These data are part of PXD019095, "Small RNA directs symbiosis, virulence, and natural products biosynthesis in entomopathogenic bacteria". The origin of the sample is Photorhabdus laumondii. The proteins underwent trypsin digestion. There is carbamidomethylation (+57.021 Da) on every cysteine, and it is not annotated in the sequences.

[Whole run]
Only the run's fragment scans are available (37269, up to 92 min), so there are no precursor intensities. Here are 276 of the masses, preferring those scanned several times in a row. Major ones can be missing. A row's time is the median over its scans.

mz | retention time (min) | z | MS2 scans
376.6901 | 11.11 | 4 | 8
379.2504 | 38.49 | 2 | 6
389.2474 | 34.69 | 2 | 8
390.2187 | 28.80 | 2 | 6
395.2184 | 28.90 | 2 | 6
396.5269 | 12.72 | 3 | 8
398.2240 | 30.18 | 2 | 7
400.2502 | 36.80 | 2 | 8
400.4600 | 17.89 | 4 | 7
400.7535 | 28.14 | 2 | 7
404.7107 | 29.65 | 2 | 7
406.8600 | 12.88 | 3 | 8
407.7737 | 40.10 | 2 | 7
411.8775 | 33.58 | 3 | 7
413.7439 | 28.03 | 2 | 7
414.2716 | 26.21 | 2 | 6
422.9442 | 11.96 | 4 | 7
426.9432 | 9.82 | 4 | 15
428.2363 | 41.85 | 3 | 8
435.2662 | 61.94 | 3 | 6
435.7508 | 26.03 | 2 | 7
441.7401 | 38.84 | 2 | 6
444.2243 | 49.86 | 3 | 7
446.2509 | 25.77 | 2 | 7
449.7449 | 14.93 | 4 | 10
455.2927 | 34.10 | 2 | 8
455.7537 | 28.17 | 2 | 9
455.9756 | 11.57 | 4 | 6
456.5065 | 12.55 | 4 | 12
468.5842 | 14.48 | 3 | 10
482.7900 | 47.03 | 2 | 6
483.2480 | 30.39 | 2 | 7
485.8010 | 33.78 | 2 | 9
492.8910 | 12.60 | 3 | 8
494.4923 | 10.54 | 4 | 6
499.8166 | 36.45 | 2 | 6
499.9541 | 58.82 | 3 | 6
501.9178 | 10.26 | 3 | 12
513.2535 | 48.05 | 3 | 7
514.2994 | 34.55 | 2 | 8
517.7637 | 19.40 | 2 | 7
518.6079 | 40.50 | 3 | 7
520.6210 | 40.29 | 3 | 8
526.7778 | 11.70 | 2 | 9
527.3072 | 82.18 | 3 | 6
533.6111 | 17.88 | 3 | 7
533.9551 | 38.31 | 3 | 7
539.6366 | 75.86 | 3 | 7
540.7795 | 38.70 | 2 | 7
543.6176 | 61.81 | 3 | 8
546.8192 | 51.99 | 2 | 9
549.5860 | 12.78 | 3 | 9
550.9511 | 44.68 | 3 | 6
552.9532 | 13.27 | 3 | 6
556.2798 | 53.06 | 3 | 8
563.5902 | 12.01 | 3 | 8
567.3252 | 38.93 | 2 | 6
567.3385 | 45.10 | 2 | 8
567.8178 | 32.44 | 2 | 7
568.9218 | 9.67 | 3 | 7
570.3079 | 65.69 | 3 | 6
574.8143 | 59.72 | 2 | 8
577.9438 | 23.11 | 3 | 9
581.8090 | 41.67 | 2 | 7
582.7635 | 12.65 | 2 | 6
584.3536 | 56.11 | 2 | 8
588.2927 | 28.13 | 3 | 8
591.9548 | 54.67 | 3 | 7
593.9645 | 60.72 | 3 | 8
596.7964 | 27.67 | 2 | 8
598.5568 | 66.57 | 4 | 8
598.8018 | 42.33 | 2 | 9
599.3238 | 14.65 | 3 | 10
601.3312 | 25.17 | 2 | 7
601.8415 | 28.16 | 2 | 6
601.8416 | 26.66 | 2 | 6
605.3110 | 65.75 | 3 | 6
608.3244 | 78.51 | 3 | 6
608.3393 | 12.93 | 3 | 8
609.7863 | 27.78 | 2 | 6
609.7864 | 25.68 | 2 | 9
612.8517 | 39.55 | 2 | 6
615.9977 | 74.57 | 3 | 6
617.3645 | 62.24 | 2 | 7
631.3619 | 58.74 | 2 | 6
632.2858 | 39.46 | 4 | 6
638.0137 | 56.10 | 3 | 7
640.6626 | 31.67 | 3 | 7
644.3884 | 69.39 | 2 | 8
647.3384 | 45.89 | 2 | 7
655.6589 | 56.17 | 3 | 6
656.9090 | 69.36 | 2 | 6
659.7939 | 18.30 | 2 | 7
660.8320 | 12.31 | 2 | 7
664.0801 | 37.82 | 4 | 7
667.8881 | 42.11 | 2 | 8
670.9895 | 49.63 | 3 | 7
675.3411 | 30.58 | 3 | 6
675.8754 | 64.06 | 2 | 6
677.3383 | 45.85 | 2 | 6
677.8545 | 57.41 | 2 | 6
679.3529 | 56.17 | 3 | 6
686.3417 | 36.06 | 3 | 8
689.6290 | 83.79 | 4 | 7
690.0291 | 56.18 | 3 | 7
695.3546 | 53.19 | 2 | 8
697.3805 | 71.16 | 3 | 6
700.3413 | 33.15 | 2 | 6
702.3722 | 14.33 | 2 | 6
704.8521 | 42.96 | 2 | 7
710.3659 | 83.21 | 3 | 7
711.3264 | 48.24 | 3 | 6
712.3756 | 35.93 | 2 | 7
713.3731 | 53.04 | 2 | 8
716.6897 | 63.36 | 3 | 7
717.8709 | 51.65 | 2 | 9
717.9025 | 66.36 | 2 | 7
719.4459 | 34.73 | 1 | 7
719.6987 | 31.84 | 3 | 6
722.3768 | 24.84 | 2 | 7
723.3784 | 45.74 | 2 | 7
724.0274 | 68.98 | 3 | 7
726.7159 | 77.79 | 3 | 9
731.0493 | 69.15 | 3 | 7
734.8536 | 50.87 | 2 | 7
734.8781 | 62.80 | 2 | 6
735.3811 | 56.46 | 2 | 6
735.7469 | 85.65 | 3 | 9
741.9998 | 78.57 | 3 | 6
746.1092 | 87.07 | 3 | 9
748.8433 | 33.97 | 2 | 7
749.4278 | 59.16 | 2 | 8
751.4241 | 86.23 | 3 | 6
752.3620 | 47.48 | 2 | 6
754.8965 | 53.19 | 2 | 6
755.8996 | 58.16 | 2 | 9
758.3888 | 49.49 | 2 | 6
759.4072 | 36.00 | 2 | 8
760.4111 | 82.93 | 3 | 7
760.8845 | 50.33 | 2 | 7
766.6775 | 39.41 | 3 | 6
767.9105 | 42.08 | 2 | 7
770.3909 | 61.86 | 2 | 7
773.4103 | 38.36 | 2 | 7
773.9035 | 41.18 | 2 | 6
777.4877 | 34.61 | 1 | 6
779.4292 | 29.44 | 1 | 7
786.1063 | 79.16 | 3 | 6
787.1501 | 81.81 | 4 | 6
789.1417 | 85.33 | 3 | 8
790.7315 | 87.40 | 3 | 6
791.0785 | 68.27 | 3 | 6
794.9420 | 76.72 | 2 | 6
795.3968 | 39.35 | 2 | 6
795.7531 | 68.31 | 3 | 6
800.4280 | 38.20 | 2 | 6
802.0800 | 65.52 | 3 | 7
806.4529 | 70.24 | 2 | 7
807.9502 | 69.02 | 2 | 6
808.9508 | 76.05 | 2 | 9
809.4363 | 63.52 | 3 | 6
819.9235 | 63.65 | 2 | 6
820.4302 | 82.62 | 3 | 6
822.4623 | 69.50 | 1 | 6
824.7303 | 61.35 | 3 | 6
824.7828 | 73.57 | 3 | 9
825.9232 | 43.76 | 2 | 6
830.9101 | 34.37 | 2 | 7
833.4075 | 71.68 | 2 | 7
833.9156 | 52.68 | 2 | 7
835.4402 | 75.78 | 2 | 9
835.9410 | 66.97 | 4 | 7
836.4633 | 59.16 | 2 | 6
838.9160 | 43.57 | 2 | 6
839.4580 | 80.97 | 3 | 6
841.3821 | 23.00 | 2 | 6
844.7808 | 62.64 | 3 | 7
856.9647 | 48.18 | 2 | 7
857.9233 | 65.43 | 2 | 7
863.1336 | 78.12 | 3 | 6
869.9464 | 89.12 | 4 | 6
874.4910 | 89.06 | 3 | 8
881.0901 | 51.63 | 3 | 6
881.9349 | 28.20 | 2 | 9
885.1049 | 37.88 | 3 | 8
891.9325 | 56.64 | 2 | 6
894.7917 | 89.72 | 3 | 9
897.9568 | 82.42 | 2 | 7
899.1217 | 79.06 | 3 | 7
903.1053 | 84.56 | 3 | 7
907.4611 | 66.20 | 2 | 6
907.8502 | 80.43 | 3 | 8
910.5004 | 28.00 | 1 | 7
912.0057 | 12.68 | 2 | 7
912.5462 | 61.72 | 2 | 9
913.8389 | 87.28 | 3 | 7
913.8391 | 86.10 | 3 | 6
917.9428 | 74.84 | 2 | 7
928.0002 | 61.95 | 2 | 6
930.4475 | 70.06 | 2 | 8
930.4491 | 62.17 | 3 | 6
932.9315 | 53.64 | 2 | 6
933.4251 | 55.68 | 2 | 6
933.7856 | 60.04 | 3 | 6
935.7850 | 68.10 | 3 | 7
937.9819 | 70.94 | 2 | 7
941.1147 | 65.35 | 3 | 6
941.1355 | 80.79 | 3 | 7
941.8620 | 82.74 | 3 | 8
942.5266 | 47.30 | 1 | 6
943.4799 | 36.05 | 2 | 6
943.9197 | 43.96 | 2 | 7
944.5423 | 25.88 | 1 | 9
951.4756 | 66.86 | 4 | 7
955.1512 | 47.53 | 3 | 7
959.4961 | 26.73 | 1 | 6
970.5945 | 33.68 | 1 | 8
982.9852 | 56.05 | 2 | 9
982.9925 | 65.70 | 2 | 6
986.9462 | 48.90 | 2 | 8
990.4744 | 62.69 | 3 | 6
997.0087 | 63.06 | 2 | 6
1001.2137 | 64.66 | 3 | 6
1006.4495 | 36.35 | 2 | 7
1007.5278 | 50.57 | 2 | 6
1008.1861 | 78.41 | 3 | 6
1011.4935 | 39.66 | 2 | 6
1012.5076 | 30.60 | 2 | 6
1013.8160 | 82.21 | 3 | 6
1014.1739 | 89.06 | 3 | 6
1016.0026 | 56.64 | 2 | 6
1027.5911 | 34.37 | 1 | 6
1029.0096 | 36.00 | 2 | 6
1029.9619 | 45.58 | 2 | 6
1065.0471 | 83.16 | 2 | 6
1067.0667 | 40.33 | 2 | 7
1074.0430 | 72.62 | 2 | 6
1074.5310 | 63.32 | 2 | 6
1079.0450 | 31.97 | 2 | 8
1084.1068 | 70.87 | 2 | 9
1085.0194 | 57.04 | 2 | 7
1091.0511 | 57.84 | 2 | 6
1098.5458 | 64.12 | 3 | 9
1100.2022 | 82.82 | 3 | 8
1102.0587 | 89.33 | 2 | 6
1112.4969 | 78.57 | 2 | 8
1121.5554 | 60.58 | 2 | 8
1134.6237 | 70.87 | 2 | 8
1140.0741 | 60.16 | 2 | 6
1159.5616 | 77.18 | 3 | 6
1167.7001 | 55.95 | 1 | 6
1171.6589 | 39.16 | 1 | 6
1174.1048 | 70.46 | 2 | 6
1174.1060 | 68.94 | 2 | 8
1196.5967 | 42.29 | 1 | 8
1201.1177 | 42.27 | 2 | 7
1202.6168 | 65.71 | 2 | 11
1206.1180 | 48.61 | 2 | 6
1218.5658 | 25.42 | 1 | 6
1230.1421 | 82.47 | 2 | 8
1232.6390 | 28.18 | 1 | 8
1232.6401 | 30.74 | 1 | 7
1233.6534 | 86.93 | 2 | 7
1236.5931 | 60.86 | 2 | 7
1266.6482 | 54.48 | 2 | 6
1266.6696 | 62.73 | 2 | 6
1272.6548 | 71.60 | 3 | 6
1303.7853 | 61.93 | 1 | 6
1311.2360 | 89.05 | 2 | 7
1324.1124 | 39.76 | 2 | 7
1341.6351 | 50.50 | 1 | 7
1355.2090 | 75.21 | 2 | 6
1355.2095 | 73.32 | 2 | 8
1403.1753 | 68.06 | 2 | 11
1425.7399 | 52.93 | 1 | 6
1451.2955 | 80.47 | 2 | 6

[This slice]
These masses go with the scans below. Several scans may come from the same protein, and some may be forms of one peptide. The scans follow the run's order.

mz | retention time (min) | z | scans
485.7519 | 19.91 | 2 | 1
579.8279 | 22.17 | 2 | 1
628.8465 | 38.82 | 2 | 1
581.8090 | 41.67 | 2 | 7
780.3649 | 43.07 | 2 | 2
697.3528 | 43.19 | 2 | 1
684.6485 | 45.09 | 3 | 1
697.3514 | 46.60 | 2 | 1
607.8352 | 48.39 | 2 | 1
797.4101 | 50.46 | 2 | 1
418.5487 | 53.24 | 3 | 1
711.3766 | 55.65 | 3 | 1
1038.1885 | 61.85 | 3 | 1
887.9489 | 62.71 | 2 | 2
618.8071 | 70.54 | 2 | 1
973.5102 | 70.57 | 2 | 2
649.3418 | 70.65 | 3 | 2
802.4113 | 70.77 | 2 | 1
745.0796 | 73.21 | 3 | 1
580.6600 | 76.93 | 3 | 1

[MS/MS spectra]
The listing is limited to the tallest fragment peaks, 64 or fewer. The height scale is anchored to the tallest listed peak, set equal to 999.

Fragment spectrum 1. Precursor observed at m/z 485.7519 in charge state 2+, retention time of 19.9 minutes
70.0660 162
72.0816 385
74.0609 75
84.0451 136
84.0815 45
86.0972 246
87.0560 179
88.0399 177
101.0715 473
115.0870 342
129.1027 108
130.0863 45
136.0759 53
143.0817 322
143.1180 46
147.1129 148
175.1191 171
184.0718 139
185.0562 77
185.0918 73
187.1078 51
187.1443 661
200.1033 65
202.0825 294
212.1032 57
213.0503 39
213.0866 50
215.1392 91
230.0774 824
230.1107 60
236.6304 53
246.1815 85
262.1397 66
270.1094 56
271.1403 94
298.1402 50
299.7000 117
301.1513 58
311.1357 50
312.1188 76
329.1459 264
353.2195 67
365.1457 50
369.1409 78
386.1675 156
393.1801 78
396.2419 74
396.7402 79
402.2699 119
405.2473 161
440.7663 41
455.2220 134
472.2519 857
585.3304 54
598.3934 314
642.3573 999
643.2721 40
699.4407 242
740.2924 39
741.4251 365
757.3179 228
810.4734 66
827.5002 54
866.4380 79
Match: NDVGIPAER
Probability correct: 0.99
From: Alanine--tRNA ligase (alaS, Q7N7A5)
Assignments: y1 175.1191 | y4 472.2519 | y4++ 236.6304 | y5 585.3304 | y6 642.3573 | y7 741.4251 | b2 230.0774 | b3 329.1459 | b4 386.1675 | y4-NH3 455.2220 | b2-NH3 213.0503 | b3-H2O 311.1357 | b3-NH3 312.1188 | b4-NH3 369.1409 | a1 87.0560 | a2 202.0825 | a3 301.1513 | internal PAE 298.1402 | Imm-P 70.0660 | Imm-V 72.0816 | Imm-E-H2O 84.0451 | Imm-L/I 86.0972 | Imm-D 88.0399
Likely interfering peptide: AAQTPVGVVK, charge 2, m/z 485.29; its peaks: b2 143.0817 | y1 147.1129 | y2 246.1815 | b3 271.1403 | y4 402.2699 | y6 598.3934 | y7 699.4407 | y8 827.5002

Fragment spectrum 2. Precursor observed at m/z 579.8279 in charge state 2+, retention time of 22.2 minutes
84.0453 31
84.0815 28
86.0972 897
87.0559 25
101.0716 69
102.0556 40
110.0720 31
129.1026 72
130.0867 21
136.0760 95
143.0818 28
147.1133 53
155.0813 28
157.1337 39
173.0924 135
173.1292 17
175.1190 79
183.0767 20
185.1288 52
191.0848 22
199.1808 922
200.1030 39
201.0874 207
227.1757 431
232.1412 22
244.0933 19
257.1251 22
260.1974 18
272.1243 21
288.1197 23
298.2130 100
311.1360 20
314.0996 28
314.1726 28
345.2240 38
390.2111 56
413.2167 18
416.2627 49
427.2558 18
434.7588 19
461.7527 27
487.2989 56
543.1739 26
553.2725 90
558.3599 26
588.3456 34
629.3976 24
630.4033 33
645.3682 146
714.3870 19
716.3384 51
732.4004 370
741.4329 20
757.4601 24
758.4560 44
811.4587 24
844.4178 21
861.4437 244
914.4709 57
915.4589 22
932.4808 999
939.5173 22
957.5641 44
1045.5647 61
Match: IIAESGTAAGIR
Probability correct: 0.99
From: Alanine--tRNA ligase (alaS, Q7N7A5)
Assignments: y1 175.1190 | y3 345.2240 | y4 416.2627 | y5 487.2989 | y6 588.3456 | y7 645.3682 | y8 732.4004 | y9 861.4437 | y10 932.4808 | y11 1045.5647 | b2 227.1757 | b3 298.2130 | b4 427.2558 | y8-H2O 714.3870 | y9-NH3 844.4178 | y10-H2O 914.4709 | y10-NH3 915.4589 | a2 199.1808 | internal AA 143.0818 | internal TA-H2O 155.0813 | internal IA-CO 157.1337 | internal TA 173.0924 | internal IA 185.1288 | internal AAG 200.1030 | internal AES 288.1197 | internal IAE 314.1726 | Imm-E-H2O 84.0453 | Imm-L/I 86.0972 | Imm-E 102.0556
Likely interfering peptide: AEAQQAGQLLK, charge 2, m/z 578.82; its peaks: y1 147.1133 | b2 201.0874 | y2 260.1974 | b3 272.1243 | y5 558.3599 | y6 629.3976 | y7 757.4601

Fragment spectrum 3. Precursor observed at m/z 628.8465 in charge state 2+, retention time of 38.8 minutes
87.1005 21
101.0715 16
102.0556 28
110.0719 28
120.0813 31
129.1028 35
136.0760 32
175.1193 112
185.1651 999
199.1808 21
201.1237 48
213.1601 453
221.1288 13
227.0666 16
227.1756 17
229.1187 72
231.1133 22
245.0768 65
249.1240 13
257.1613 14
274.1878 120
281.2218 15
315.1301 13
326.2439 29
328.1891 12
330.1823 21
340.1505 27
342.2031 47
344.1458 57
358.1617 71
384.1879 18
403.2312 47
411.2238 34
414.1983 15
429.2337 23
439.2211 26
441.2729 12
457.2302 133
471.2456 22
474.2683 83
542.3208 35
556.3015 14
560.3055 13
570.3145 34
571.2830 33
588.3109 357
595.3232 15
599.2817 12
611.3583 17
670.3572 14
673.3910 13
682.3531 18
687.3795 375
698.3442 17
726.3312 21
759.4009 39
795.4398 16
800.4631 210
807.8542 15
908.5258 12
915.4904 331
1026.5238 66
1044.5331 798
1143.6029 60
Match: LVEDLVNAEVR
Probability correct: 0.99
From: Alanine--tRNA ligase (alaS, Q7N7A5)
Assignments: y1 175.1193 | y2 274.1878 | y3 403.2312 | y4 474.2683 | y5 588.3109 | y6 687.3795 | y7 800.4631 | y8 915.4904 | y9 1044.5331 | y10 1143.6029 | b2 213.1601 | b3 342.2031 | b4 457.2302 | b5 570.3145 | y2-NH3 257.1613 | y5-NH3 571.2830 | y6-NH3 670.3572 | y9-H2O 1026.5238 | b4-H2O 439.2211 | a2 185.1651 | a4 429.2337 | a5 542.3208 | internal VE-CO 201.1237 | internal ED-H2O 227.0666 | internal VE 229.1187 | internal ED 245.0768 | internal NAE 315.1301 | internal DLV 328.1891 | internal EDL-H2O 340.1505 | internal VED 344.1458 | internal EDL 358.1617 | internal VNAE 414.1983 | Imm-E 102.0556

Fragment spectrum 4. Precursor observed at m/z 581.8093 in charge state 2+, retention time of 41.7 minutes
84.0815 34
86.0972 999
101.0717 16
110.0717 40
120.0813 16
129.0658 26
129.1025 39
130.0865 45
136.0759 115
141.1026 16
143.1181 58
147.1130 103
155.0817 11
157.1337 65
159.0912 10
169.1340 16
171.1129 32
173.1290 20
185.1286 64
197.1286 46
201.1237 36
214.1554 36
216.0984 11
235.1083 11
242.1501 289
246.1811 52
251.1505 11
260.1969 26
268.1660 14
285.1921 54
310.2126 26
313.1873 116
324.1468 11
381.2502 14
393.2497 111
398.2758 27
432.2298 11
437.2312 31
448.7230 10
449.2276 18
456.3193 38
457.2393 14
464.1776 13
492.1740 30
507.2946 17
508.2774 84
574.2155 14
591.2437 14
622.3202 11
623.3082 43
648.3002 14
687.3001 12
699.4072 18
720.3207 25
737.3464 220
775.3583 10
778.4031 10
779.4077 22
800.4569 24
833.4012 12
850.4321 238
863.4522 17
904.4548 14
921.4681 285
Match: unknown

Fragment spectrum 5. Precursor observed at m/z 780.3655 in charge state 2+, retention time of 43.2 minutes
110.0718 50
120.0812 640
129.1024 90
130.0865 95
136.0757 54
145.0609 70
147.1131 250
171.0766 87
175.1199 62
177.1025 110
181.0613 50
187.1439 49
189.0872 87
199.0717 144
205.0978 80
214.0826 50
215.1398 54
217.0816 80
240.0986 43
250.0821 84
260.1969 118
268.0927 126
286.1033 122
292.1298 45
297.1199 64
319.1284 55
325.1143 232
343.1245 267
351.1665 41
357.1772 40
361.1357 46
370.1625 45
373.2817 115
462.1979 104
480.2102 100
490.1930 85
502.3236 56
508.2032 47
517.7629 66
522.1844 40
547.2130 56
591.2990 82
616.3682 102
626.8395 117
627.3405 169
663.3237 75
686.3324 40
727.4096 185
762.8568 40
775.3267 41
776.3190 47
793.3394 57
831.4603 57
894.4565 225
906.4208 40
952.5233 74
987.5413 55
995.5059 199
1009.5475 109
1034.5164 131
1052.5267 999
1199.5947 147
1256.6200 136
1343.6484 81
Match: ESSGFGTDYNELIK
Probability correct: 0.99
From: Alanine--tRNA ligase (alaS, Q7N7A5)
Assignments: y1 147.1131 | y2 260.1969 | y3 373.2817 | y4 502.3236 | y5 616.3682 | y7 894.4565 | y8 995.5059 | y9 1052.5267 | y10 1199.5947 | y11 1256.6200 | y12 1343.6484 | b2 217.0816 | b4 361.1357 | b5 508.2032 | y1-H2O 129.1024 | y1-NH3 130.0865 | y9-H2O 1034.5164 | y9-H2O++ 517.7629 | y10-H2O++ 591.2990 | y12-H2O++ 663.3237 | b2-H2O 199.0717 | b3-H2O 286.1033 | b4-H2O 343.1245 | b5-H2O 490.1930 | b6-H2O 547.2130 | a2 189.0872 | a5 480.2102 | internal SG 145.0609 | internal GF-CO 177.1025 | internal GF 205.0978 | internal SGF 292.1298 | internal NEL 357.1772 | internal DYNE 522.1844 | Imm-F 120.0812 | Imm-Y 136.0757

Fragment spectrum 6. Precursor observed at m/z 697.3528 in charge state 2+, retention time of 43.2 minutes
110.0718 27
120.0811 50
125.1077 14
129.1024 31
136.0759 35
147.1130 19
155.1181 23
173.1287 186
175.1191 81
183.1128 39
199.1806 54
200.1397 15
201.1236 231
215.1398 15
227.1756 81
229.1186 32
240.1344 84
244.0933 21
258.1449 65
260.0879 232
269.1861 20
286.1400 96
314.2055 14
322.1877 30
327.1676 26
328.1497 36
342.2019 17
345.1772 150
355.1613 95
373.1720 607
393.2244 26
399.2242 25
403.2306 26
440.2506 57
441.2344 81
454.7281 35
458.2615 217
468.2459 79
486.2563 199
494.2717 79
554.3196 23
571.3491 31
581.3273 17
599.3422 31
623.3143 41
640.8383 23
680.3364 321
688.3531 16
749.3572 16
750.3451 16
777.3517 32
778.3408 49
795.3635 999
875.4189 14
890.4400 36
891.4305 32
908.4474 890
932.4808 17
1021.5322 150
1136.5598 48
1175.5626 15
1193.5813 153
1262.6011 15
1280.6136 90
Match: LSGDILDGETAFR
Probability correct: 0.99
From: Alanine--tRNA ligase (alaS, Q7N7A5)
Assignments: y1 175.1191 | y2 322.1877 | y3 393.2244 | y4 494.2717 | y5 623.3143 | y6 680.3364 | y7 795.3635 | y8 908.4474 | y8++ 454.7281 | y9 1021.5322 | y10 1136.5598 | y11 1193.5813 | y12 1280.6136 | b2 201.1236 | b3 258.1449 | b4 373.1720 | b5 486.2563 | b6 599.3422 | y7-H2O 777.3517 | y7-NH3 778.3408 | y8-H2O 890.4400 | y11-H2O 1175.5626 | y12-H2O 1262.6011 | b2-H2O 183.1128 | b3-H2O 240.1344 | b4-H2O 355.1613 | b5-H2O 468.2459 | b6-H2O 581.3273 | a2 173.1287 | a4 345.1772 | a5 458.2615 | a6 571.3491 | precursor-H2O++ 688.3531 | internal IL-CO 199.1806 | internal IL 227.1756 | internal DI 229.1186 | internal SGD 260.0879 | internal GDI 286.1400 | internal DIL 342.2019 | internal GDIL 399.2242 | Imm-F 120.0811 | y8-H2O isotope 891.4305

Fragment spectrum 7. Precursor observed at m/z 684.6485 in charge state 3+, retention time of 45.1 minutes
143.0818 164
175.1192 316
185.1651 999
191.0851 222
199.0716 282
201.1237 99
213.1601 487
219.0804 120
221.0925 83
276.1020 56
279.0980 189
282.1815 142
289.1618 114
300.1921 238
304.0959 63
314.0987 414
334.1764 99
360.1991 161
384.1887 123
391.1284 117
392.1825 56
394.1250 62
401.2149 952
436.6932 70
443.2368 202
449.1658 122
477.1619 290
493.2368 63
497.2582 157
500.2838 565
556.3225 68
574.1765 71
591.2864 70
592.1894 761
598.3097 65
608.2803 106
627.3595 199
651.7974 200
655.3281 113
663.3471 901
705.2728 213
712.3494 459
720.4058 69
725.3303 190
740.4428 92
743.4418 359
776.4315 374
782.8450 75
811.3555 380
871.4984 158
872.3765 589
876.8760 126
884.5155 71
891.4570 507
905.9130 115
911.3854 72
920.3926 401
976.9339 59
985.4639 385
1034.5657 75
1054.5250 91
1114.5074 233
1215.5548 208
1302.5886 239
Match: VLSMGDFSTELCGGTHANR
Probability correct: 0.99
From: Alanine--tRNA ligase (alaS, Q7N7A5)
Assignments: y1 175.1192 | y2 289.1618 | y3 360.1991 | y4 497.2582 | y5 598.3097 | y6 655.3281 | y7 712.3494 | y8 872.3765 | y8++ 436.6932 | y9 985.4639 | y9++ 493.2368 | y10 1114.5074 | y11 1215.5548 | y11++ 608.2803 | y12 1302.5886 | y12++ 651.7974 | y13++ 725.3303 | y14++ 782.8450 | y15++ 811.3555 | y16++ 876.8760 | y17++ 920.3926 | y18++ 976.9339 | b2 213.1601 | b3 300.1921 | y17-H2O++ 911.3854 | b3-H2O 282.1815 | a2 185.1651 | internal SM-CO 191.0851 | internal LS 201.1237 | internal SM 219.0804 | internal SMG 276.1020 | internal MGD 304.0959 | internal SMGD 391.1284

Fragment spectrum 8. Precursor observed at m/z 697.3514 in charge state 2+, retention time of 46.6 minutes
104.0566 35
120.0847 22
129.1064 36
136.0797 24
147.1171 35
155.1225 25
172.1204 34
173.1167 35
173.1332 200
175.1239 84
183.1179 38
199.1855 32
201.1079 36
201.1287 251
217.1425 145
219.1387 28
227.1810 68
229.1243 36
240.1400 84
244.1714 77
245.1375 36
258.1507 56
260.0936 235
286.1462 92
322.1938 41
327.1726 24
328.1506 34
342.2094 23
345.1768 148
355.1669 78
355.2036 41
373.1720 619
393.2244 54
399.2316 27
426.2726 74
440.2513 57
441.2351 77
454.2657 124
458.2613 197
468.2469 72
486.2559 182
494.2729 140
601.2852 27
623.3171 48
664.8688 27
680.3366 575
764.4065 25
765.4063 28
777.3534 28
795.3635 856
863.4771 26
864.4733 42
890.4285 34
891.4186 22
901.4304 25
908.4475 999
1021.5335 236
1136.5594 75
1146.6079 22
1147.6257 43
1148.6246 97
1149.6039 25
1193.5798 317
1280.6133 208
The same precursor as scan 6, but 3 min later. Recurring here: that scan's y5, y6, y7, y8, y9, y10, y11 and y12.
Match: LSGDILDGETAFR
Probability correct: 0.99
From: Alanine--tRNA ligase (alaS, Q7N7A5)
Assignments: y3 393.2244 | y4 494.2729 | y5 623.3171 | y6 680.3366 | y7 795.3635 | y8 908.4475 | y9 1021.5335 | y10 1136.5594 | y11 1193.5798 | y12 1280.6133 | b4 373.1720 | b5 486.2559 | y7-H2O 777.3534 | y8-NH3 891.4186 | b5-H2O 468.2469 | a4 345.1768 | a5 458.2613

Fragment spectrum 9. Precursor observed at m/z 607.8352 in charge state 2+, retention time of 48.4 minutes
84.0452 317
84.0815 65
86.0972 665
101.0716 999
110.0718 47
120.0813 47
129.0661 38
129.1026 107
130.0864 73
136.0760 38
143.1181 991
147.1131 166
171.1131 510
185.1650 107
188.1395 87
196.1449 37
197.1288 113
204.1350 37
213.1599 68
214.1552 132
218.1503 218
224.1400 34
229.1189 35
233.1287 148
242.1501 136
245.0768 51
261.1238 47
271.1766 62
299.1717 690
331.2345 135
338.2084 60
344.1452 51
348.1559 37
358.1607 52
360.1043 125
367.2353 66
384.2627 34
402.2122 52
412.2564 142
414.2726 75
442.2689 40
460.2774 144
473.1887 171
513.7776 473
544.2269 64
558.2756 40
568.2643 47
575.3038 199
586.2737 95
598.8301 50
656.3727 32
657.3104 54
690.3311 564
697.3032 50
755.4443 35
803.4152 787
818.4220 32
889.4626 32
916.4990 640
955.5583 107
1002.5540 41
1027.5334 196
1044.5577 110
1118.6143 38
Match: GLQLLDDELAK
Probability correct: 0.99
From: Alanine--tRNA ligase (alaS, Q7N7A5)
Assignments: y1 147.1131 | y2 218.1503 | y3 331.2345 | y4 460.2774 | y5 575.3038 | y6 690.3311 | y7 803.4152 | y7++ 402.2122 | y8 916.4990 | y9 1044.5577 | b2 171.1131 | b3 299.1717 | b4 412.2564 | y1-H2O 129.1026 | y1-NH3 130.0864 | y4-H2O 442.2689 | y5-NH3 558.2756 | y9-NH3 1027.5334 | y9-H2O++ 513.7776 | a2 143.1181 | a3 271.1766 | a4 384.2627 | precursor-H2O++ 598.8301 | internal LQ-CO 214.1552 | internal LD 229.1189 | internal LQ 242.1501 | internal DE 245.0768 | internal LDD 344.1452 | internal DEL 358.1607 | internal DDE 360.1043 | internal LDDE 473.1887 | Imm-E-H2O 84.0452 | Imm-K-NH3 84.0815 | Imm-L/I 86.0972 | Imm-Q 101.0716

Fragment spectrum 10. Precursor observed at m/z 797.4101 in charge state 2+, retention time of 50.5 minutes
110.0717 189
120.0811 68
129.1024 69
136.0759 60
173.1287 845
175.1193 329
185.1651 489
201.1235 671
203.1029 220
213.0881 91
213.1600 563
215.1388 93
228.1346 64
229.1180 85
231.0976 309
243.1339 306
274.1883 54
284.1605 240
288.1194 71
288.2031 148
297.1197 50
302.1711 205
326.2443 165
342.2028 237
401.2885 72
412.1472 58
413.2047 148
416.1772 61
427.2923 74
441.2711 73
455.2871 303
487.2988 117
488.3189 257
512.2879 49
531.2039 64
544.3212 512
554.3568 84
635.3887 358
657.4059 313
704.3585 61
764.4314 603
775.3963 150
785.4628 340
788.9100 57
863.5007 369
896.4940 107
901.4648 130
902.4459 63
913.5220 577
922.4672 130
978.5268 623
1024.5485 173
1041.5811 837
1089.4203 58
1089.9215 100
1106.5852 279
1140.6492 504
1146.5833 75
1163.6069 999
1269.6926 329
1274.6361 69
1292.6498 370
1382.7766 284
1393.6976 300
Match: SLTEGQDVEFSIIR
Probability correct: 0.99
From: Cold-shock protein (GPY51_05455, A0A6L9JGA8)
Assignments: y1 175.1193 | y2 288.2031 | y3 401.2885 | y4 488.3189 | y5 635.3887 | y6 764.4314 | y7 863.5007 | y8 978.5268 | y9 1106.5852 | y10 1163.6069 | y11 1292.6498 | y12 1393.6976 | b2 201.1235 | b3 302.1711 | y10-NH3 1146.5833 | y11-H2O 1274.6361 | b3-H2O 284.1605 | b4-H2O 413.2047 | a2 173.1287 | internal TE-CO 203.1029 | internal TE-H2O 213.0881 | internal LT 215.1388 | internal VE 229.1180 | internal TE 231.0976 | internal TEG 288.1194 | internal TEGQ 416.1772 | Imm-F 120.0811
Likely interfering peptide: LVLEVQQQLGGGVVR, charge 2, m/z 797.97; its peaks: b2 213.1600 | y2 274.1883 | b3 326.2443 | b4 455.2871 | y5 487.2988 | y6 544.3212 | b5 554.3568 | y7 657.4059 | y8 785.4628 | y9 913.5220 | y10 1041.5811 | y11 1140.6492 | y12 1269.6926 | y13 1382.7766

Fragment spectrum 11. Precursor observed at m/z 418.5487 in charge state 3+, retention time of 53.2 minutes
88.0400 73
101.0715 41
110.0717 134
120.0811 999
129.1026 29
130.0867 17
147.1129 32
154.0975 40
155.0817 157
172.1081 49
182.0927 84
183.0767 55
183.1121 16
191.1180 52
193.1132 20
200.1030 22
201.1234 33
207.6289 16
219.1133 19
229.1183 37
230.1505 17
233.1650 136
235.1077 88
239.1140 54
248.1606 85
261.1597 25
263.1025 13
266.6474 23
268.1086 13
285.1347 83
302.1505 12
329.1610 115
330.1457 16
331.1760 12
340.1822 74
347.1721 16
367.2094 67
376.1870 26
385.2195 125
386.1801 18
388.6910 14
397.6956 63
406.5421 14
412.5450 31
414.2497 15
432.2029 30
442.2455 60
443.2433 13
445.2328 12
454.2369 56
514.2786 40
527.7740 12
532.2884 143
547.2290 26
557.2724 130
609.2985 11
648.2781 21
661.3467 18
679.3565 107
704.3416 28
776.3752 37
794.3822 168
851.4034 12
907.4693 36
Match: QAFLDFFHTK
Probability correct: 0.99
From: Alanine--tRNA ligase (alaS, Q7N7A5)
Assignments: y1 147.1129 | y2 248.1606 | y3 385.2195 | y3++ 193.1132 | y4 532.2884 | y4++ 266.6474 | y5 679.3565 | y5++ 340.1822 | y6 794.3822 | y6++ 397.6956 | y7 907.4693 | y7++ 454.2369 | y8++ 527.7740 | b2 200.1030 | b3 347.1721 | y1-H2O 129.1026 | y1-NH3 130.0867 | y2-H2O 230.1505 | y3-H2O 367.2094 | y4-H2O 514.2786 | y5-H2O 661.3467 | y5-H2O++ 331.1760 | y6-H2O 776.3752 | y6-H2O++ 388.6910 | y7-H2O++ 445.2328 | b2-H2O 182.0927 | b2-NH3 183.0767 | b3-H2O 329.1610 | b3-NH3 330.1457 | b4-H2O 442.2455 | b5-H2O 557.2724 | b6-H2O 704.3416 | b7-H2O 851.4034 | a1 101.0715 | a2 172.1081 | precursor-H2O+++ 412.5450 | internal AF-CO 191.1180 | internal LD-CO 201.1234 | internal AF 219.1133 | internal LD 229.1183 | internal FL-CO 233.1650 | internal DF-CO 235.1077 | internal HT 239.1140 | internal FL 261.1597 | internal DF 263.1025 | internal FH 285.1347 | internal FLD 376.1870 | internal FHT 386.1801 | internal FFH 432.2029 | internal DFFH 547.2290 | Imm-D 88.0400 | Imm-H 110.0717 | Imm-F 120.0811 | b4-H2O isotope 443.2433

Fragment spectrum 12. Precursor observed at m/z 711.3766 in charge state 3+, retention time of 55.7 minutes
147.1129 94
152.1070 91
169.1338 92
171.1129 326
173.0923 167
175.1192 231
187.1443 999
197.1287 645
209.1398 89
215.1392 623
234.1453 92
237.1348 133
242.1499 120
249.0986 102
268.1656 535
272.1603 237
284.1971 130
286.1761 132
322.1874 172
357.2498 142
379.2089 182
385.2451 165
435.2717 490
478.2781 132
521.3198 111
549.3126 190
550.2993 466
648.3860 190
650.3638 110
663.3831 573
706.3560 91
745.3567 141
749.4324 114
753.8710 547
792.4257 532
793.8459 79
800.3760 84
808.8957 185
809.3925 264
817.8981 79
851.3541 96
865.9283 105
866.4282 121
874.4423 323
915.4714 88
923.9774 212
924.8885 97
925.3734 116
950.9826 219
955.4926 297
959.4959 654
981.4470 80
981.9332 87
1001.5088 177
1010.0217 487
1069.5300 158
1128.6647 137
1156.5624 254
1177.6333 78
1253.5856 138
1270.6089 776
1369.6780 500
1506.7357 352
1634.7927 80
Match: ITAVLQHVNSNYEIDLFR
Probability correct: 0.99
From: Alanine--tRNA ligase (alaS, Q7N7A5)
Assignments: y1 175.1192 | y2 322.1874 | y3 435.2717 | y4 550.2993 | y5 663.3831 | y6 792.4257 | y7 955.4926 | y8 1069.5300 | y9 1156.5624 | y10 1270.6089 | y11 1369.6780 | y12 1506.7357 | y12++ 753.8710 | y13 1634.7927 | y13++ 817.8981 | y14++ 874.4423 | y15++ 923.9774 | y16++ 959.4959 | y17++ 1010.0217 | b2 215.1392 | b3 286.1761 | b4 385.2451 | b11 1177.6333 | y10-NH3 1253.5856 | y12-NH3++ 745.3567 | y13-H2O++ 808.8957 | y13-NH3++ 809.3925 | y14-NH3++ 865.9283 | y15-NH3++ 915.4714 | y16-NH3++ 950.9826 | y17-NH3++ 1001.5088 | b2-H2O 197.1287 | b3-H2O 268.1656 | a2 187.1443 | a4 357.2498 | internal AV 171.1129 | internal TA 173.0923 | internal HV-CO 209.1398 | internal HV 237.1348 | internal LQ 242.1499 | internal TAV 272.1603 | internal AVL 284.1971 | internal LQH 379.2089 | internal VLQH 478.2781 | y14-NH3++ isotope 866.4282

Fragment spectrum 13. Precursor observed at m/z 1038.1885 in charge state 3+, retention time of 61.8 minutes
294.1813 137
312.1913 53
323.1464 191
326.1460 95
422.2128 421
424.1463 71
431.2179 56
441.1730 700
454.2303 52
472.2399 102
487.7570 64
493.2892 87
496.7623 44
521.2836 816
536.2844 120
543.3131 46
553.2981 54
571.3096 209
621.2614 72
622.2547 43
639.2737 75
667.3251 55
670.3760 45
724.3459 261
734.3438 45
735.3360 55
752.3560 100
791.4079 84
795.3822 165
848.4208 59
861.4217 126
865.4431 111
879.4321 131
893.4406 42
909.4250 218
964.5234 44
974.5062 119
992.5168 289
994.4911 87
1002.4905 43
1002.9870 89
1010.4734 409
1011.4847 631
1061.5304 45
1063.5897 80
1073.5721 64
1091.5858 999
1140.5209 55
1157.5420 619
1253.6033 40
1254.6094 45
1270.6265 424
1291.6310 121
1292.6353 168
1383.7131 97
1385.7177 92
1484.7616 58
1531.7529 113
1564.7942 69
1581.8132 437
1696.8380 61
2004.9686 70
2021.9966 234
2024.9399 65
Match: GHQVVPSSSLVPNNDPTLLFTNAGMNQFK
Probability correct: 0.99
From: Alanine--tRNA ligase (alaS, Q7N7A5)
Assignments: y2 294.1813 | y4 536.2844 | y5 667.3251 | y6 724.3459 | y7 795.3822 | y8 909.4250 | y9 1010.4734 | y10 1157.5420 | y11 1270.6265 | y12 1383.7131 | y13 1484.7616 | y14 1581.8132 | y14++ 791.4079 | y15 1696.8380 | y18++ 1011.4847 | b3 323.1464 | b4 422.2128 | b5 521.2836 | b9 879.4321 | b10 992.5168 | b10++ 496.7623 | b11 1091.5858 | b15 1531.7529 | y10-NH3 1140.5209 | y11-NH3 1253.6033 | y14-NH3 1564.7942 | y18-H2O++ 1002.4905 | y18-NH3++ 1002.9870 | b9-H2O 861.4217 | b9-H2O++ 431.2179 | b10-H2O 974.5062 | b10-H2O++ 487.7570 | b11-H2O 1073.5721 | a5 493.2892 | a10 964.5234 | a11 1063.5897 | internal PTL 312.1913 | internal PNN 326.1460 | internal PNND 441.1730 | internal PSSSL 472.2399 | internal PSSSLV 571.3096 | internal PNNDPT 639.2737 | y11-NH3 isotope 1254.6094

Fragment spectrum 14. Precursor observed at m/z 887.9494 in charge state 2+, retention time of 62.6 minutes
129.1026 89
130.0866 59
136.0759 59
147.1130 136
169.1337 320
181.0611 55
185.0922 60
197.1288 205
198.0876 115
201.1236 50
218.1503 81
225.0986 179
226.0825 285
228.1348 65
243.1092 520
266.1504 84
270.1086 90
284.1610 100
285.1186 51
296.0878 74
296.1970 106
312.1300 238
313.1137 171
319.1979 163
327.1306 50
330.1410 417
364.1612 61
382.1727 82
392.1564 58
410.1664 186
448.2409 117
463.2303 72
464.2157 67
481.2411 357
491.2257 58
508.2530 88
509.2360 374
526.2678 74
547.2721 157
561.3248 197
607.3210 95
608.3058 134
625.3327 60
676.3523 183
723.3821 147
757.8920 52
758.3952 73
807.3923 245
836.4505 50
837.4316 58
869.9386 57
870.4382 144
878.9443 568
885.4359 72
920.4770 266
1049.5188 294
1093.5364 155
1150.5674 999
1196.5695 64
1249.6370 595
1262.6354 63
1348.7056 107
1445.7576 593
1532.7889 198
Match: QNSPVVTELMDLETAK
Probability correct: 0.99
From: Alanine--tRNA ligase (alaS, Q7N7A5)
Assignments: y1 147.1130 | y2 218.1503 | y3 319.1979 | y4 448.2409 | y5 561.3248 | y6 676.3523 | y7 807.3923 | y8 920.4770 | y9 1049.5188 | y10 1150.5674 | y11 1249.6370 | y12 1348.7056 | y13 1445.7576 | y13++ 723.3821 | y14 1532.7889 | b2 243.1092 | b3 330.1410 | b5 526.2678 | b6 625.3327 | y1-H2O 129.1026 | y1-NH3 130.0866 | y2-NH3 201.1236 | y14-H2O++ 757.8920 | b2-H2O 225.0986 | b2-NH3 226.0825 | b3-H2O 312.1300 | b3-NH3 313.1137 | b4-NH3 410.1664 | b5-H2O 508.2530 | b5-NH3 509.2360 | b6-H2O 607.3210 | b6-NH3 608.3058 | b11-H2O 1196.5695 | precursor-H2O++ 878.9443 | internal PV-CO 169.1337 | internal SP 185.0922 | internal PV 197.1288 | internal SPV-H2O 266.1504 | internal SPV 284.1610 | internal PVV 296.1970 | y14-H2O++ isotope 758.3952

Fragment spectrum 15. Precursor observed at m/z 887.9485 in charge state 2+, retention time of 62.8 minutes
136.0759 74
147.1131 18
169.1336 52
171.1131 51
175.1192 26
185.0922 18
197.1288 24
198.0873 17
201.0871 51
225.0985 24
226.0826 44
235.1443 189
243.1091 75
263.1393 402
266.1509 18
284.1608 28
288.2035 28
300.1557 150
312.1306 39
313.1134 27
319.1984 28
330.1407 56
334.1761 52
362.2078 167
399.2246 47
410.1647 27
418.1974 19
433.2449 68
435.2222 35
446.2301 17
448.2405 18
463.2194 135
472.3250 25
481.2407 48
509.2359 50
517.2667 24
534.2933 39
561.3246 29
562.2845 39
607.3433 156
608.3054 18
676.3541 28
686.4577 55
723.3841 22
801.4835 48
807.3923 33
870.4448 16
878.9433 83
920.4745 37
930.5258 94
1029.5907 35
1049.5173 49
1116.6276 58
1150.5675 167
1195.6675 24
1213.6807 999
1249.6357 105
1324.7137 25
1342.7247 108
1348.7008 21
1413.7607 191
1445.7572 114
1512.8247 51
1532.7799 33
Same precursor as scan 14 and at about the same time. Recurring here: that scan's y8, y9, y10, y11, y12, y13, y13++ and y14.
Match: QNSPVVTELMDLETAK
Probability correct: 0.99
From: Alanine--tRNA ligase (alaS, Q7N7A5)
Assignments: y1 147.1131 | y3 319.1984 | y4 448.2405 | y5 561.3246 | y6 676.3541 | y7 807.3923 | y8 920.4745 | y9 1049.5173 | y10 1150.5675 | y11 1249.6357 | y12 1348.7008 | y13 1445.7572 | y13++ 723.3841 | y14 1532.7799 | b2 243.1091 | b3 330.1407 | b2-H2O 225.0985 | b2-NH3 226.0826 | b3-H2O 312.1306 | b3-NH3 313.1134 | b4-NH3 410.1647 | b5-NH3 509.2359 | b6-NH3 608.3054 | precursor-H2O++ 878.9433 | internal SPV-H2O 266.1509 | internal SPV 284.1608
Likely interfering peptide: VYVAEPSVEDTIAILR, charge 2, m/z 887.98; its peaks: y1 175.1192 | b2 263.1393 | y2 288.2035 | b3 362.2078 | b4 433.2449 | y4 472.3250 | b5 562.2845 | y6 686.4577 | y7 801.4835 | y8 930.5258 | y9 1029.5907 | y10 1116.6276 | y11 1213.6807 | y12 1342.7247 | y13 1413.7607 | y14 1512.8247

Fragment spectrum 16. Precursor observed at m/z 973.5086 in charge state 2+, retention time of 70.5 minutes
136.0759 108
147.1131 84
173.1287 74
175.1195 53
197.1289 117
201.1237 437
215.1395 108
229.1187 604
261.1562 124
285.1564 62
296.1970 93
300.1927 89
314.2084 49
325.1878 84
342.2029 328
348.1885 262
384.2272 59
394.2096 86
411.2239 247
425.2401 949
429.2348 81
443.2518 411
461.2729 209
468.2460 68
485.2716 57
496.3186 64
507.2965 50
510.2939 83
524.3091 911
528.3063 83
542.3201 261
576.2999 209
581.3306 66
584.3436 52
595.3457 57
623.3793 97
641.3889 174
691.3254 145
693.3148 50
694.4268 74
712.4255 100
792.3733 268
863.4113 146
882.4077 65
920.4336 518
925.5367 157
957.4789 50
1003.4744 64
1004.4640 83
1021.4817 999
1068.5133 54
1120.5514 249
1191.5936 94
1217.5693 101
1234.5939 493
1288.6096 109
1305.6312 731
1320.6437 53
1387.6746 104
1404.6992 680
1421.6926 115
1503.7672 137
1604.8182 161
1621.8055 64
Match: DLITVVANVTGATDDLSNK
Probability correct: 0.99
From: Alanine--tRNA ligase (alaS, Q7N7A5)
Assignments: y1 147.1131 | y2 261.1562 | y3 348.1885 | y4 461.2729 | y5 576.2999 | y6 691.3254 | y7 792.3733 | y8 863.4113 | y9 920.4336 | y10 1021.4817 | y11 1120.5514 | y12 1234.5939 | y13 1305.6312 | y14 1404.6992 | y15 1503.7672 | y16 1604.8182 | b2 229.1187 | b3 342.2029 | b4 443.2518 | b5 542.3201 | b6 641.3889 | b7 712.4255 | b9 925.5367 | y10-H2O 1003.4744 | y10-NH3 1004.4640 | y12-NH3 1217.5693 | y13-NH3 1288.6096 | y14-NH3 1387.6746 | b4-H2O 425.2401 | b5-H2O 524.3091 | b6-H2O 623.3793 | a2 201.1237 | a3 314.2084 | internal IT-H2O 197.1289 | internal IT 215.1395 | internal VAN 285.1564 | internal TVV 300.1927 | internal VVAN 384.2272

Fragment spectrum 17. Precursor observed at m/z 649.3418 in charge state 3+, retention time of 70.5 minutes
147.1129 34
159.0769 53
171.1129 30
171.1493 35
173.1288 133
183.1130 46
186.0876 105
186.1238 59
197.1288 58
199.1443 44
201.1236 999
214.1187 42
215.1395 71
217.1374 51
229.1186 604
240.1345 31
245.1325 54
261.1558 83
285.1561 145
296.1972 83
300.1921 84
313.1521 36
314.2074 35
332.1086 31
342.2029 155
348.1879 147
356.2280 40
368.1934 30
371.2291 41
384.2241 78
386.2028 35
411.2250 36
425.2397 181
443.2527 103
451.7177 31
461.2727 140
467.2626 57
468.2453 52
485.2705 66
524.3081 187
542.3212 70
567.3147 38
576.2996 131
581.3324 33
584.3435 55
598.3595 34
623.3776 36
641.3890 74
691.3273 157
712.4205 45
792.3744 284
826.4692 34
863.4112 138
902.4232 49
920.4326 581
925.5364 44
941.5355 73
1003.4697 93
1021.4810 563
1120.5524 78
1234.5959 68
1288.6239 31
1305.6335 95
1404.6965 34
Same neutral mass as scan 16, in a different charge state and at about the same time. Shared peaks include scan 16's y7, y8, y9, y10, y11, y12, y13 and y14.
Match: DLITVVANVTGATDDLSNK
Probability correct: 0.99
From: Alanine--tRNA ligase (alaS, Q7N7A5)
Assignments: y1 147.1129 | y2 261.1558 | y3 348.1879 | y4 461.2727 | y5 576.2996 | y6 691.3273 | y7 792.3744 | y8 863.4112 | y9 920.4326 | y10 1021.4810 | y11 1120.5524 | y12 1234.5959 | y13 1305.6335 | y14 1404.6965 | b2 229.1186 | b3 342.2029 | b4 443.2527 | b5 542.3212 | b6 641.3890 | b7 712.4205 | b8 826.4692 | b9 925.5364 | y9-H2O 902.4232 | y9-H2O++ 451.7177 | y10-H2O 1003.4697 | b4-H2O 425.2397 | b5-H2O 524.3081 | b6-H2O 623.3776 | a2 201.1236 | a3 314.2074 | internal TG 159.0769 | internal VA 171.1129 | internal VV-CO 171.1493 | internal AN 186.0876 | internal NV-CO 186.1238 | internal IT-H2O 197.1288 | internal VV 199.1443 | internal NV 214.1187 | internal IT 215.1395 | internal VAN 285.1561 | internal TVV 300.1921 | internal TDD 332.1086 | internal TVVA 371.2291 | internal VVAN 384.2241 | internal ANVT 386.2028

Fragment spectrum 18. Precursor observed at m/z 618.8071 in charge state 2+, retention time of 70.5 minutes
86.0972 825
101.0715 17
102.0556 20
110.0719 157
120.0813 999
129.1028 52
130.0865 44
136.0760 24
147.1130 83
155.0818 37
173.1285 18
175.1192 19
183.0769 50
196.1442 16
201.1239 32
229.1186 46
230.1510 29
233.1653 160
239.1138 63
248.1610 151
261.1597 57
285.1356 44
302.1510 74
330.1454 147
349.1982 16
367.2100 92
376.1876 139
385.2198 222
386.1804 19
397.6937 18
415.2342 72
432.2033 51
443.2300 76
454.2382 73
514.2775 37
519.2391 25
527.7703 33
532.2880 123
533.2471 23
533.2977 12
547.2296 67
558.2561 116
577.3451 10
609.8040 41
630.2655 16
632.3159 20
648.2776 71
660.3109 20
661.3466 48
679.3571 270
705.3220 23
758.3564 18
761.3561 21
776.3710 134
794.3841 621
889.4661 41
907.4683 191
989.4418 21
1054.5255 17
Relative to scan 11, the neutral mass is about 17.02 Da lighter. Recurring here: that scan's y3, y4, y5, y6, y6++, y7, y7++ and y8++. Shifted by that mass: that scan's b2 to 183.0769, b3 to 330.1454.
Match: [-17.0265]-QAFLDFFHTK
Probability correct: 0.99
From: Alanine--tRNA ligase (alaS, Q7N7A5)
Assignments: y1 147.1130 | y2 248.1610 | y3 385.2198 | y4 532.2880 | y5 679.3571 | y6 794.3841 | y6++ 397.6937 | y7 907.4683 | y7++ 454.2382 | y8++ 527.7703 | b2 183.0769 | b3 330.1454 | b4 443.2300 | b5 558.2561 | b6 705.3220 | y1-H2O 129.1028 | y1-NH3 130.0865 | y2-H2O 230.1510 | y3-H2O 367.2100 | y4-H2O 514.2775 | y5-H2O 661.3466 | y6-H2O 776.3710 | y7-H2O 889.4661 | a2 155.0818 | a3 302.1510 | a4 415.2342 | precursor-H2O++ 609.8040 | internal LD-CO 201.1239 | internal LD 229.1186 | internal FL-CO 233.1653 | internal HT 239.1138 | internal FL 261.1597 | internal FH 285.1356 | internal FLD 376.1876 | internal FHT 386.1804 | internal FFH 432.2033 | internal FFHT 533.2471 | internal DFFH 547.2296 | Imm-L/I 86.0972 | Imm-Q 101.0715 | Imm-H 110.0719 | Imm-F 120.0813 | y4 isotope 533.2977

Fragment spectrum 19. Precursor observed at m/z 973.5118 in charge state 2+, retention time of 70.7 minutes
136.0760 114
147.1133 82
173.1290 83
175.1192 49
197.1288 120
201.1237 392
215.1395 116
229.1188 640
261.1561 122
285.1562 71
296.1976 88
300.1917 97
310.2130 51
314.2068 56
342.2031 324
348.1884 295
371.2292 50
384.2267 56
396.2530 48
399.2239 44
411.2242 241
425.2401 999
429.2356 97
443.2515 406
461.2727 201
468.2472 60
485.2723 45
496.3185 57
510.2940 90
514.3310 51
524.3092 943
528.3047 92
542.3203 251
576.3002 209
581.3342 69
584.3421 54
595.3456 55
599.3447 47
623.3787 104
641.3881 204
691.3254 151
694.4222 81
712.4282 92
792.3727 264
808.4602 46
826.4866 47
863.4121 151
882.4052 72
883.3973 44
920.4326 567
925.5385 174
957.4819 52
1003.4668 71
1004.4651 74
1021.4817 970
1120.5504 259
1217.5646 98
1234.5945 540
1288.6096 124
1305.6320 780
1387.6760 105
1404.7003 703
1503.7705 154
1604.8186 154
Same neutral mass as scan 17, in a different charge state and at about the same time. Shared peaks include scan 17's y7, y8, y9, y10, y11, y12, y13 and y14.
Match: DLITVVANVTGATDDLSNK
Probability correct: 0.99
From: Alanine--tRNA ligase (alaS, Q7N7A5)
Assignments: y1 147.1133 | y2 261.1561 | y3 348.1884 | y4 461.2727 | y5 576.3002 | y6 691.3254 | y7 792.3727 | y8 863.4121 | y9 920.4326 | y10 1021.4817 | y11 1120.5504 | y12 1234.5945 | y13 1305.6320 | y14 1404.7003 | y15 1503.7705 | y16 1604.8186 | b2 229.1188 | b3 342.2031 | b4 443.2515 | b5 542.3203 | b6 641.3881 | b7 712.4282 | b9 925.5385 | y10-H2O 1003.4668 | y12-NH3 1217.5646 | y13-NH3 1288.6096 | y14-NH3 1387.6760 | b4-H2O 425.2401 | b5-H2O 524.3092 | b6-H2O 623.3787 | b8-H2O 808.4602 | a2 201.1237 | a3 314.2068 | a5 514.3310 | internal IT-H2O 197.1288 | internal IT 215.1395 | internal VAN 285.1562 | internal TVV 300.1917 | internal TVVA 371.2292 | internal VVAN 384.2267 | y10-H2O isotope 1004.4651

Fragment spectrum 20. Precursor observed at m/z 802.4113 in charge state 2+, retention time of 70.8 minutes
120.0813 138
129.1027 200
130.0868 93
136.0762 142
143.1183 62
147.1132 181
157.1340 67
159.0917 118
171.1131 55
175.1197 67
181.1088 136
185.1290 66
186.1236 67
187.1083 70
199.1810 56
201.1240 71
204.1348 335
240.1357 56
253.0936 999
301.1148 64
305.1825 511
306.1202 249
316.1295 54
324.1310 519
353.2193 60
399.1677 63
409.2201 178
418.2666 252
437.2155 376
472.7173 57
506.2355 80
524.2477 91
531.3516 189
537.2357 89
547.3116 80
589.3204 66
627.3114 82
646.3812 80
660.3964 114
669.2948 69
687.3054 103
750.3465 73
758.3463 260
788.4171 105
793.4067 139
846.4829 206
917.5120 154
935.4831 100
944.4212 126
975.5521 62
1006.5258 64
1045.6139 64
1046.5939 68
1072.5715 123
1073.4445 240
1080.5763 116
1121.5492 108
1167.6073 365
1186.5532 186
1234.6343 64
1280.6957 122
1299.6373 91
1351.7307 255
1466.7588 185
Match: HDAISYAWELLTGK
Probability correct: 0.99
From: Alanine--tRNA ligase (alaS, Q7N7A5)
Assignments: y1 147.1132 | y2 204.1348 | y3 305.1825 | y4 418.2666 | y5 531.3516 | y6 660.3964 | y8 917.5120 | y9 1080.5763 | y10 1167.6073 | y11 1280.6957 | y12 1351.7307 | y13 1466.7588 | b2 253.0936 | b3 324.1310 | b4 437.2155 | b5 524.2477 | b6 687.3054 | b7 758.3463 | b8 944.4212 | b8++ 472.7173 | b9++ 537.2357 | b10 1186.5532 | b11 1299.6373 | y1-H2O 129.1027 | y1-NH3 130.0868 | y2-H2O 186.1236 | y2-NH3 187.1083 | b3-H2O 306.1202 | b5-H2O 506.2355 | b6-H2O 669.2948 | a4 409.2201 | precursor-H2O++ 793.4067 | internal AI-CO 157.1340 | internal AI 185.1290 | internal IS 201.1240 | internal WE 316.1295 | Imm-Y 136.0762 | Imm-W 159.0917

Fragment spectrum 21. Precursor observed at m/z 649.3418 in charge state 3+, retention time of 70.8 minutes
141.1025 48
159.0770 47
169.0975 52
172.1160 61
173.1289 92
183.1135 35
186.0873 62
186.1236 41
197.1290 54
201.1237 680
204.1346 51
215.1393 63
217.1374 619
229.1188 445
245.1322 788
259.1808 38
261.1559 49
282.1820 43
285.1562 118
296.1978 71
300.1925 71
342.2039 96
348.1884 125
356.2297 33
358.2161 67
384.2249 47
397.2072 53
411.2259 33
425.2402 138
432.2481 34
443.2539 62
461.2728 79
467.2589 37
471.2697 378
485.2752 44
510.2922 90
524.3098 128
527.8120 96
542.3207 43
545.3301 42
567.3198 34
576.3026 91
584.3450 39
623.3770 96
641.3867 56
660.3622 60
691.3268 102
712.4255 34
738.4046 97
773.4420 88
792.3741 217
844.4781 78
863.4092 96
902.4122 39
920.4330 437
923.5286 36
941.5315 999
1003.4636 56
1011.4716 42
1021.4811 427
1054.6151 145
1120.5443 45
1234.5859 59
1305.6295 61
The same precursor as scan 17 and at about the same time. Recurring here: that scan's y6, y7, y8, y9, y10, y11, y12 and y13.
Match: DLITVVANVTGATDDLSNK
Probability correct: 0.99
From: Alanine--tRNA ligase (alaS, Q7N7A5)
Assignments: y2 261.1559 | y3 348.1884 | y4 461.2728 | y5 576.3026 | y6 691.3268 | y7 792.3741 | y8 863.4092 | y9 920.4330 | y10 1021.4811 | y11 1120.5443 | y12 1234.5859 | y13 1305.6295 | b2 229.1188 | b3 342.2039 | b4 443.2539 | b5 542.3207 | b6 641.3867 | b7 712.4255 | y10-H2O 1003.4636 | b4-H2O 425.2402 | b5-H2O 524.3098 | b6-H2O 623.3770 | a2 201.1237 | internal TG 159.0770 | internal AN 186.0873 | internal IT-H2O 197.1290 | internal IT 215.1393 | internal TVV-H2O 282.1820 | internal VAN 285.1562 | internal TVV 300.1925 | internal VVAN 384.2249
Likely interfering peptide: MIIPALDLIDGK, charge 2, m/z 649.87; its peaks: y2 204.1346 | b2 245.1322 | b3 358.2161 | y4 432.2481 | y5 545.3301 | y6 660.3622 | y7 773.4420 | y8 844.4781 | y9 941.5315 | y10 1054.6151

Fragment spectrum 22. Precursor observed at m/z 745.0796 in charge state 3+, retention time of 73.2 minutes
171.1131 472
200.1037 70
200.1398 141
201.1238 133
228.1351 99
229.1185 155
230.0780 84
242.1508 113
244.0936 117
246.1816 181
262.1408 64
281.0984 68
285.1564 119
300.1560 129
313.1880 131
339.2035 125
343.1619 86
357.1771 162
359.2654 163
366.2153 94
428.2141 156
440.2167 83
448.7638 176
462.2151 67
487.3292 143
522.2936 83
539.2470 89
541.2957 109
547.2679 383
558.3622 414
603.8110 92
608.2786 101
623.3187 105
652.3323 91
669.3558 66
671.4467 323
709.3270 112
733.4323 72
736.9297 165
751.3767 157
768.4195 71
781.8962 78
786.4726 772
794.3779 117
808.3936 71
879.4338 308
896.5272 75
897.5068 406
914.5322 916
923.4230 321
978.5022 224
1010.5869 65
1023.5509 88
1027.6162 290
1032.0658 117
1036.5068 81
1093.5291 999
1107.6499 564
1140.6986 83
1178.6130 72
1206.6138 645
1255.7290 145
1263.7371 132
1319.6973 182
Match: AVESVHQQVDLLQDIAQLVK
Probability correct: 0.99
From: Alanine--tRNA ligase (alaS, Q7N7A5)
Assignments: y2 246.1816 | y3 359.2654 | y4 487.3292 | y5 558.3622 | y6 671.4467 | y7 786.4726 | y8 914.5322 | y9 1027.6162 | y10 1140.6986 | y11 1255.7290 | y18++ 1032.0658 | b2 171.1131 | b3 300.1560 | b6 623.3187 | b7 751.3767 | b8 879.4338 | b8++ 440.2167 | b9 978.5022 | b10 1093.5291 | b10++ 547.2679 | b11 1206.6138 | b11++ 603.8110 | b12 1319.6973 | b14++ 781.8962 | y8-H2O 896.5272 | y8-NH3 897.5068 | y8-H2O++ 448.7638 | y9-NH3 1010.5869 | y18-NH3++ 1023.5509 | a11 1178.6130 | internal AQ 200.1037 | internal QV-CO 200.1398 | internal VE-CO 201.1238 | internal QV 228.1351 | internal VE 229.1185 | internal LQ 242.1508 | internal QD 244.0936 | internal IAQ 313.1880 | internal QVD 343.1619 | internal LQD 357.1771 | internal QDIA 428.2141

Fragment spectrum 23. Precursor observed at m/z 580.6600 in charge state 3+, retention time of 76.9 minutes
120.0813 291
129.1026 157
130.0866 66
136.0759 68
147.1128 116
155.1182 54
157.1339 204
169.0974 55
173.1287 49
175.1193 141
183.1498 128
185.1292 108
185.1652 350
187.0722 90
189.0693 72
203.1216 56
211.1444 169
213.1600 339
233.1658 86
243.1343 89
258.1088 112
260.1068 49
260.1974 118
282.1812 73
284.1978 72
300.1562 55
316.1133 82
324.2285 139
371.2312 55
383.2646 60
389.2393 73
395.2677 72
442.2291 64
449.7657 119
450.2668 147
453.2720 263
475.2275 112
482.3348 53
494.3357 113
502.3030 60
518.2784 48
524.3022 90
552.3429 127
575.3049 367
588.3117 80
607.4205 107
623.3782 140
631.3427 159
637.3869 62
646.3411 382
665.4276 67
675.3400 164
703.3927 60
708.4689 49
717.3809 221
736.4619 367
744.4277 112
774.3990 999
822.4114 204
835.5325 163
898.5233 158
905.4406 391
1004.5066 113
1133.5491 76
Match: LVAPLLEVMGAAGEELK
Probability correct: 0.99
From: Alanine--tRNA ligase (alaS, Q7N7A5)
Assignments: y1 147.1128 | y2 260.1974 | y3 389.2393 | y4 518.2784 | y5 575.3049 | y6 646.3411 | y7 717.3809 | y8 774.3990 | y9 905.4406 | y10 1004.5066 | y11 1133.5491 | b2 213.1600 | b3 284.1978 | b5 494.3357 | b6 607.4205 | b7 736.4619 | b8 835.5325 | y1-H2O 129.1026 | y1-NH3 130.0866 | y3-H2O 371.2312 | a2 185.1652 | a7 708.4689 | internal AP 169.0974 | internal PL-CO 183.1498 | internal GE 187.0722 | internal MG 189.0693 | internal PL 211.1444 | internal LE 243.1343 | internal AGE 258.1088 | internal MGA 260.1068 | internal APL 282.1812 | internal GEE 316.1133 | internal PLL 324.2285 | internal APLL 395.2677 | internal PLLE 453.2720 | internal PLLEV 552.3429

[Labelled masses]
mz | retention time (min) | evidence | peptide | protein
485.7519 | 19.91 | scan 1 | NDVGIPAER | alaS
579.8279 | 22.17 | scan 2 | IIAESGTAAGIR | alaS
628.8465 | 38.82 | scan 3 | LVEDLVNAEVR | alaS
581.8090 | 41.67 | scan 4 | unknown | -
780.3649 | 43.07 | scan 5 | ESSGFGTDYNELIK | alaS
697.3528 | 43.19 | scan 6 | LSGDILDGETAFR | alaS
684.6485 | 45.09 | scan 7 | VLSMGDFSTELCGGTHANR | alaS
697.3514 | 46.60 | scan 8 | LSGDILDGETAFR | alaS
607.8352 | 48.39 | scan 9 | GLQLLDDELAK | alaS
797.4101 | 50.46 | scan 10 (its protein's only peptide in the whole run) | SLTEGQDVEFSIIR | Cold-shock protein (A0A6L9JGA8) (rests on one peptide)
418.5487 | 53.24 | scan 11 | QAFLDFFHTK | alaS
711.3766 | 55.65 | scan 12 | ITAVLQHVNSNYEIDLFR | alaS
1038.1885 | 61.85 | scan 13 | GHQVVPSSSLVPNNDPTLLFTNAGMNQFK | alaS
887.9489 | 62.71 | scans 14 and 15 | QNSPVVTELMDLETAK | alaS
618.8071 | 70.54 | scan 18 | [-17.0265]-QAFLDFFHTK | alaS
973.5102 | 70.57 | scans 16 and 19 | DLITVVANVTGATDDLSNK | alaS
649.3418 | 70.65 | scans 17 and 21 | DLITVVANVTGATDDLSNK | alaS
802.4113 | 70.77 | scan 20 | HDAISYAWELLTGK | alaS
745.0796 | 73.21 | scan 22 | AVESVHQQVDLLQDIAQLVK | alaS
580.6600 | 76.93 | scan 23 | LVAPLLEVMGAAGEELK | alaS

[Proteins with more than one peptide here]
- Scans 1, 2, 3, 5, 6, 7, 8, 9, 11, 12, 13, 14, 15, 16, 17, 18, 19, 20, 21, 22 and 23: 15 peptides of Alanine--tRNA ligase (alaS, Q7N7A5). These scans cover residues 10-48, 105-118, 145-153, 244-280, 335-351, 375-398, 439-452, 612-638, 656-674, 683-694 and 704-723 of its 876 residues.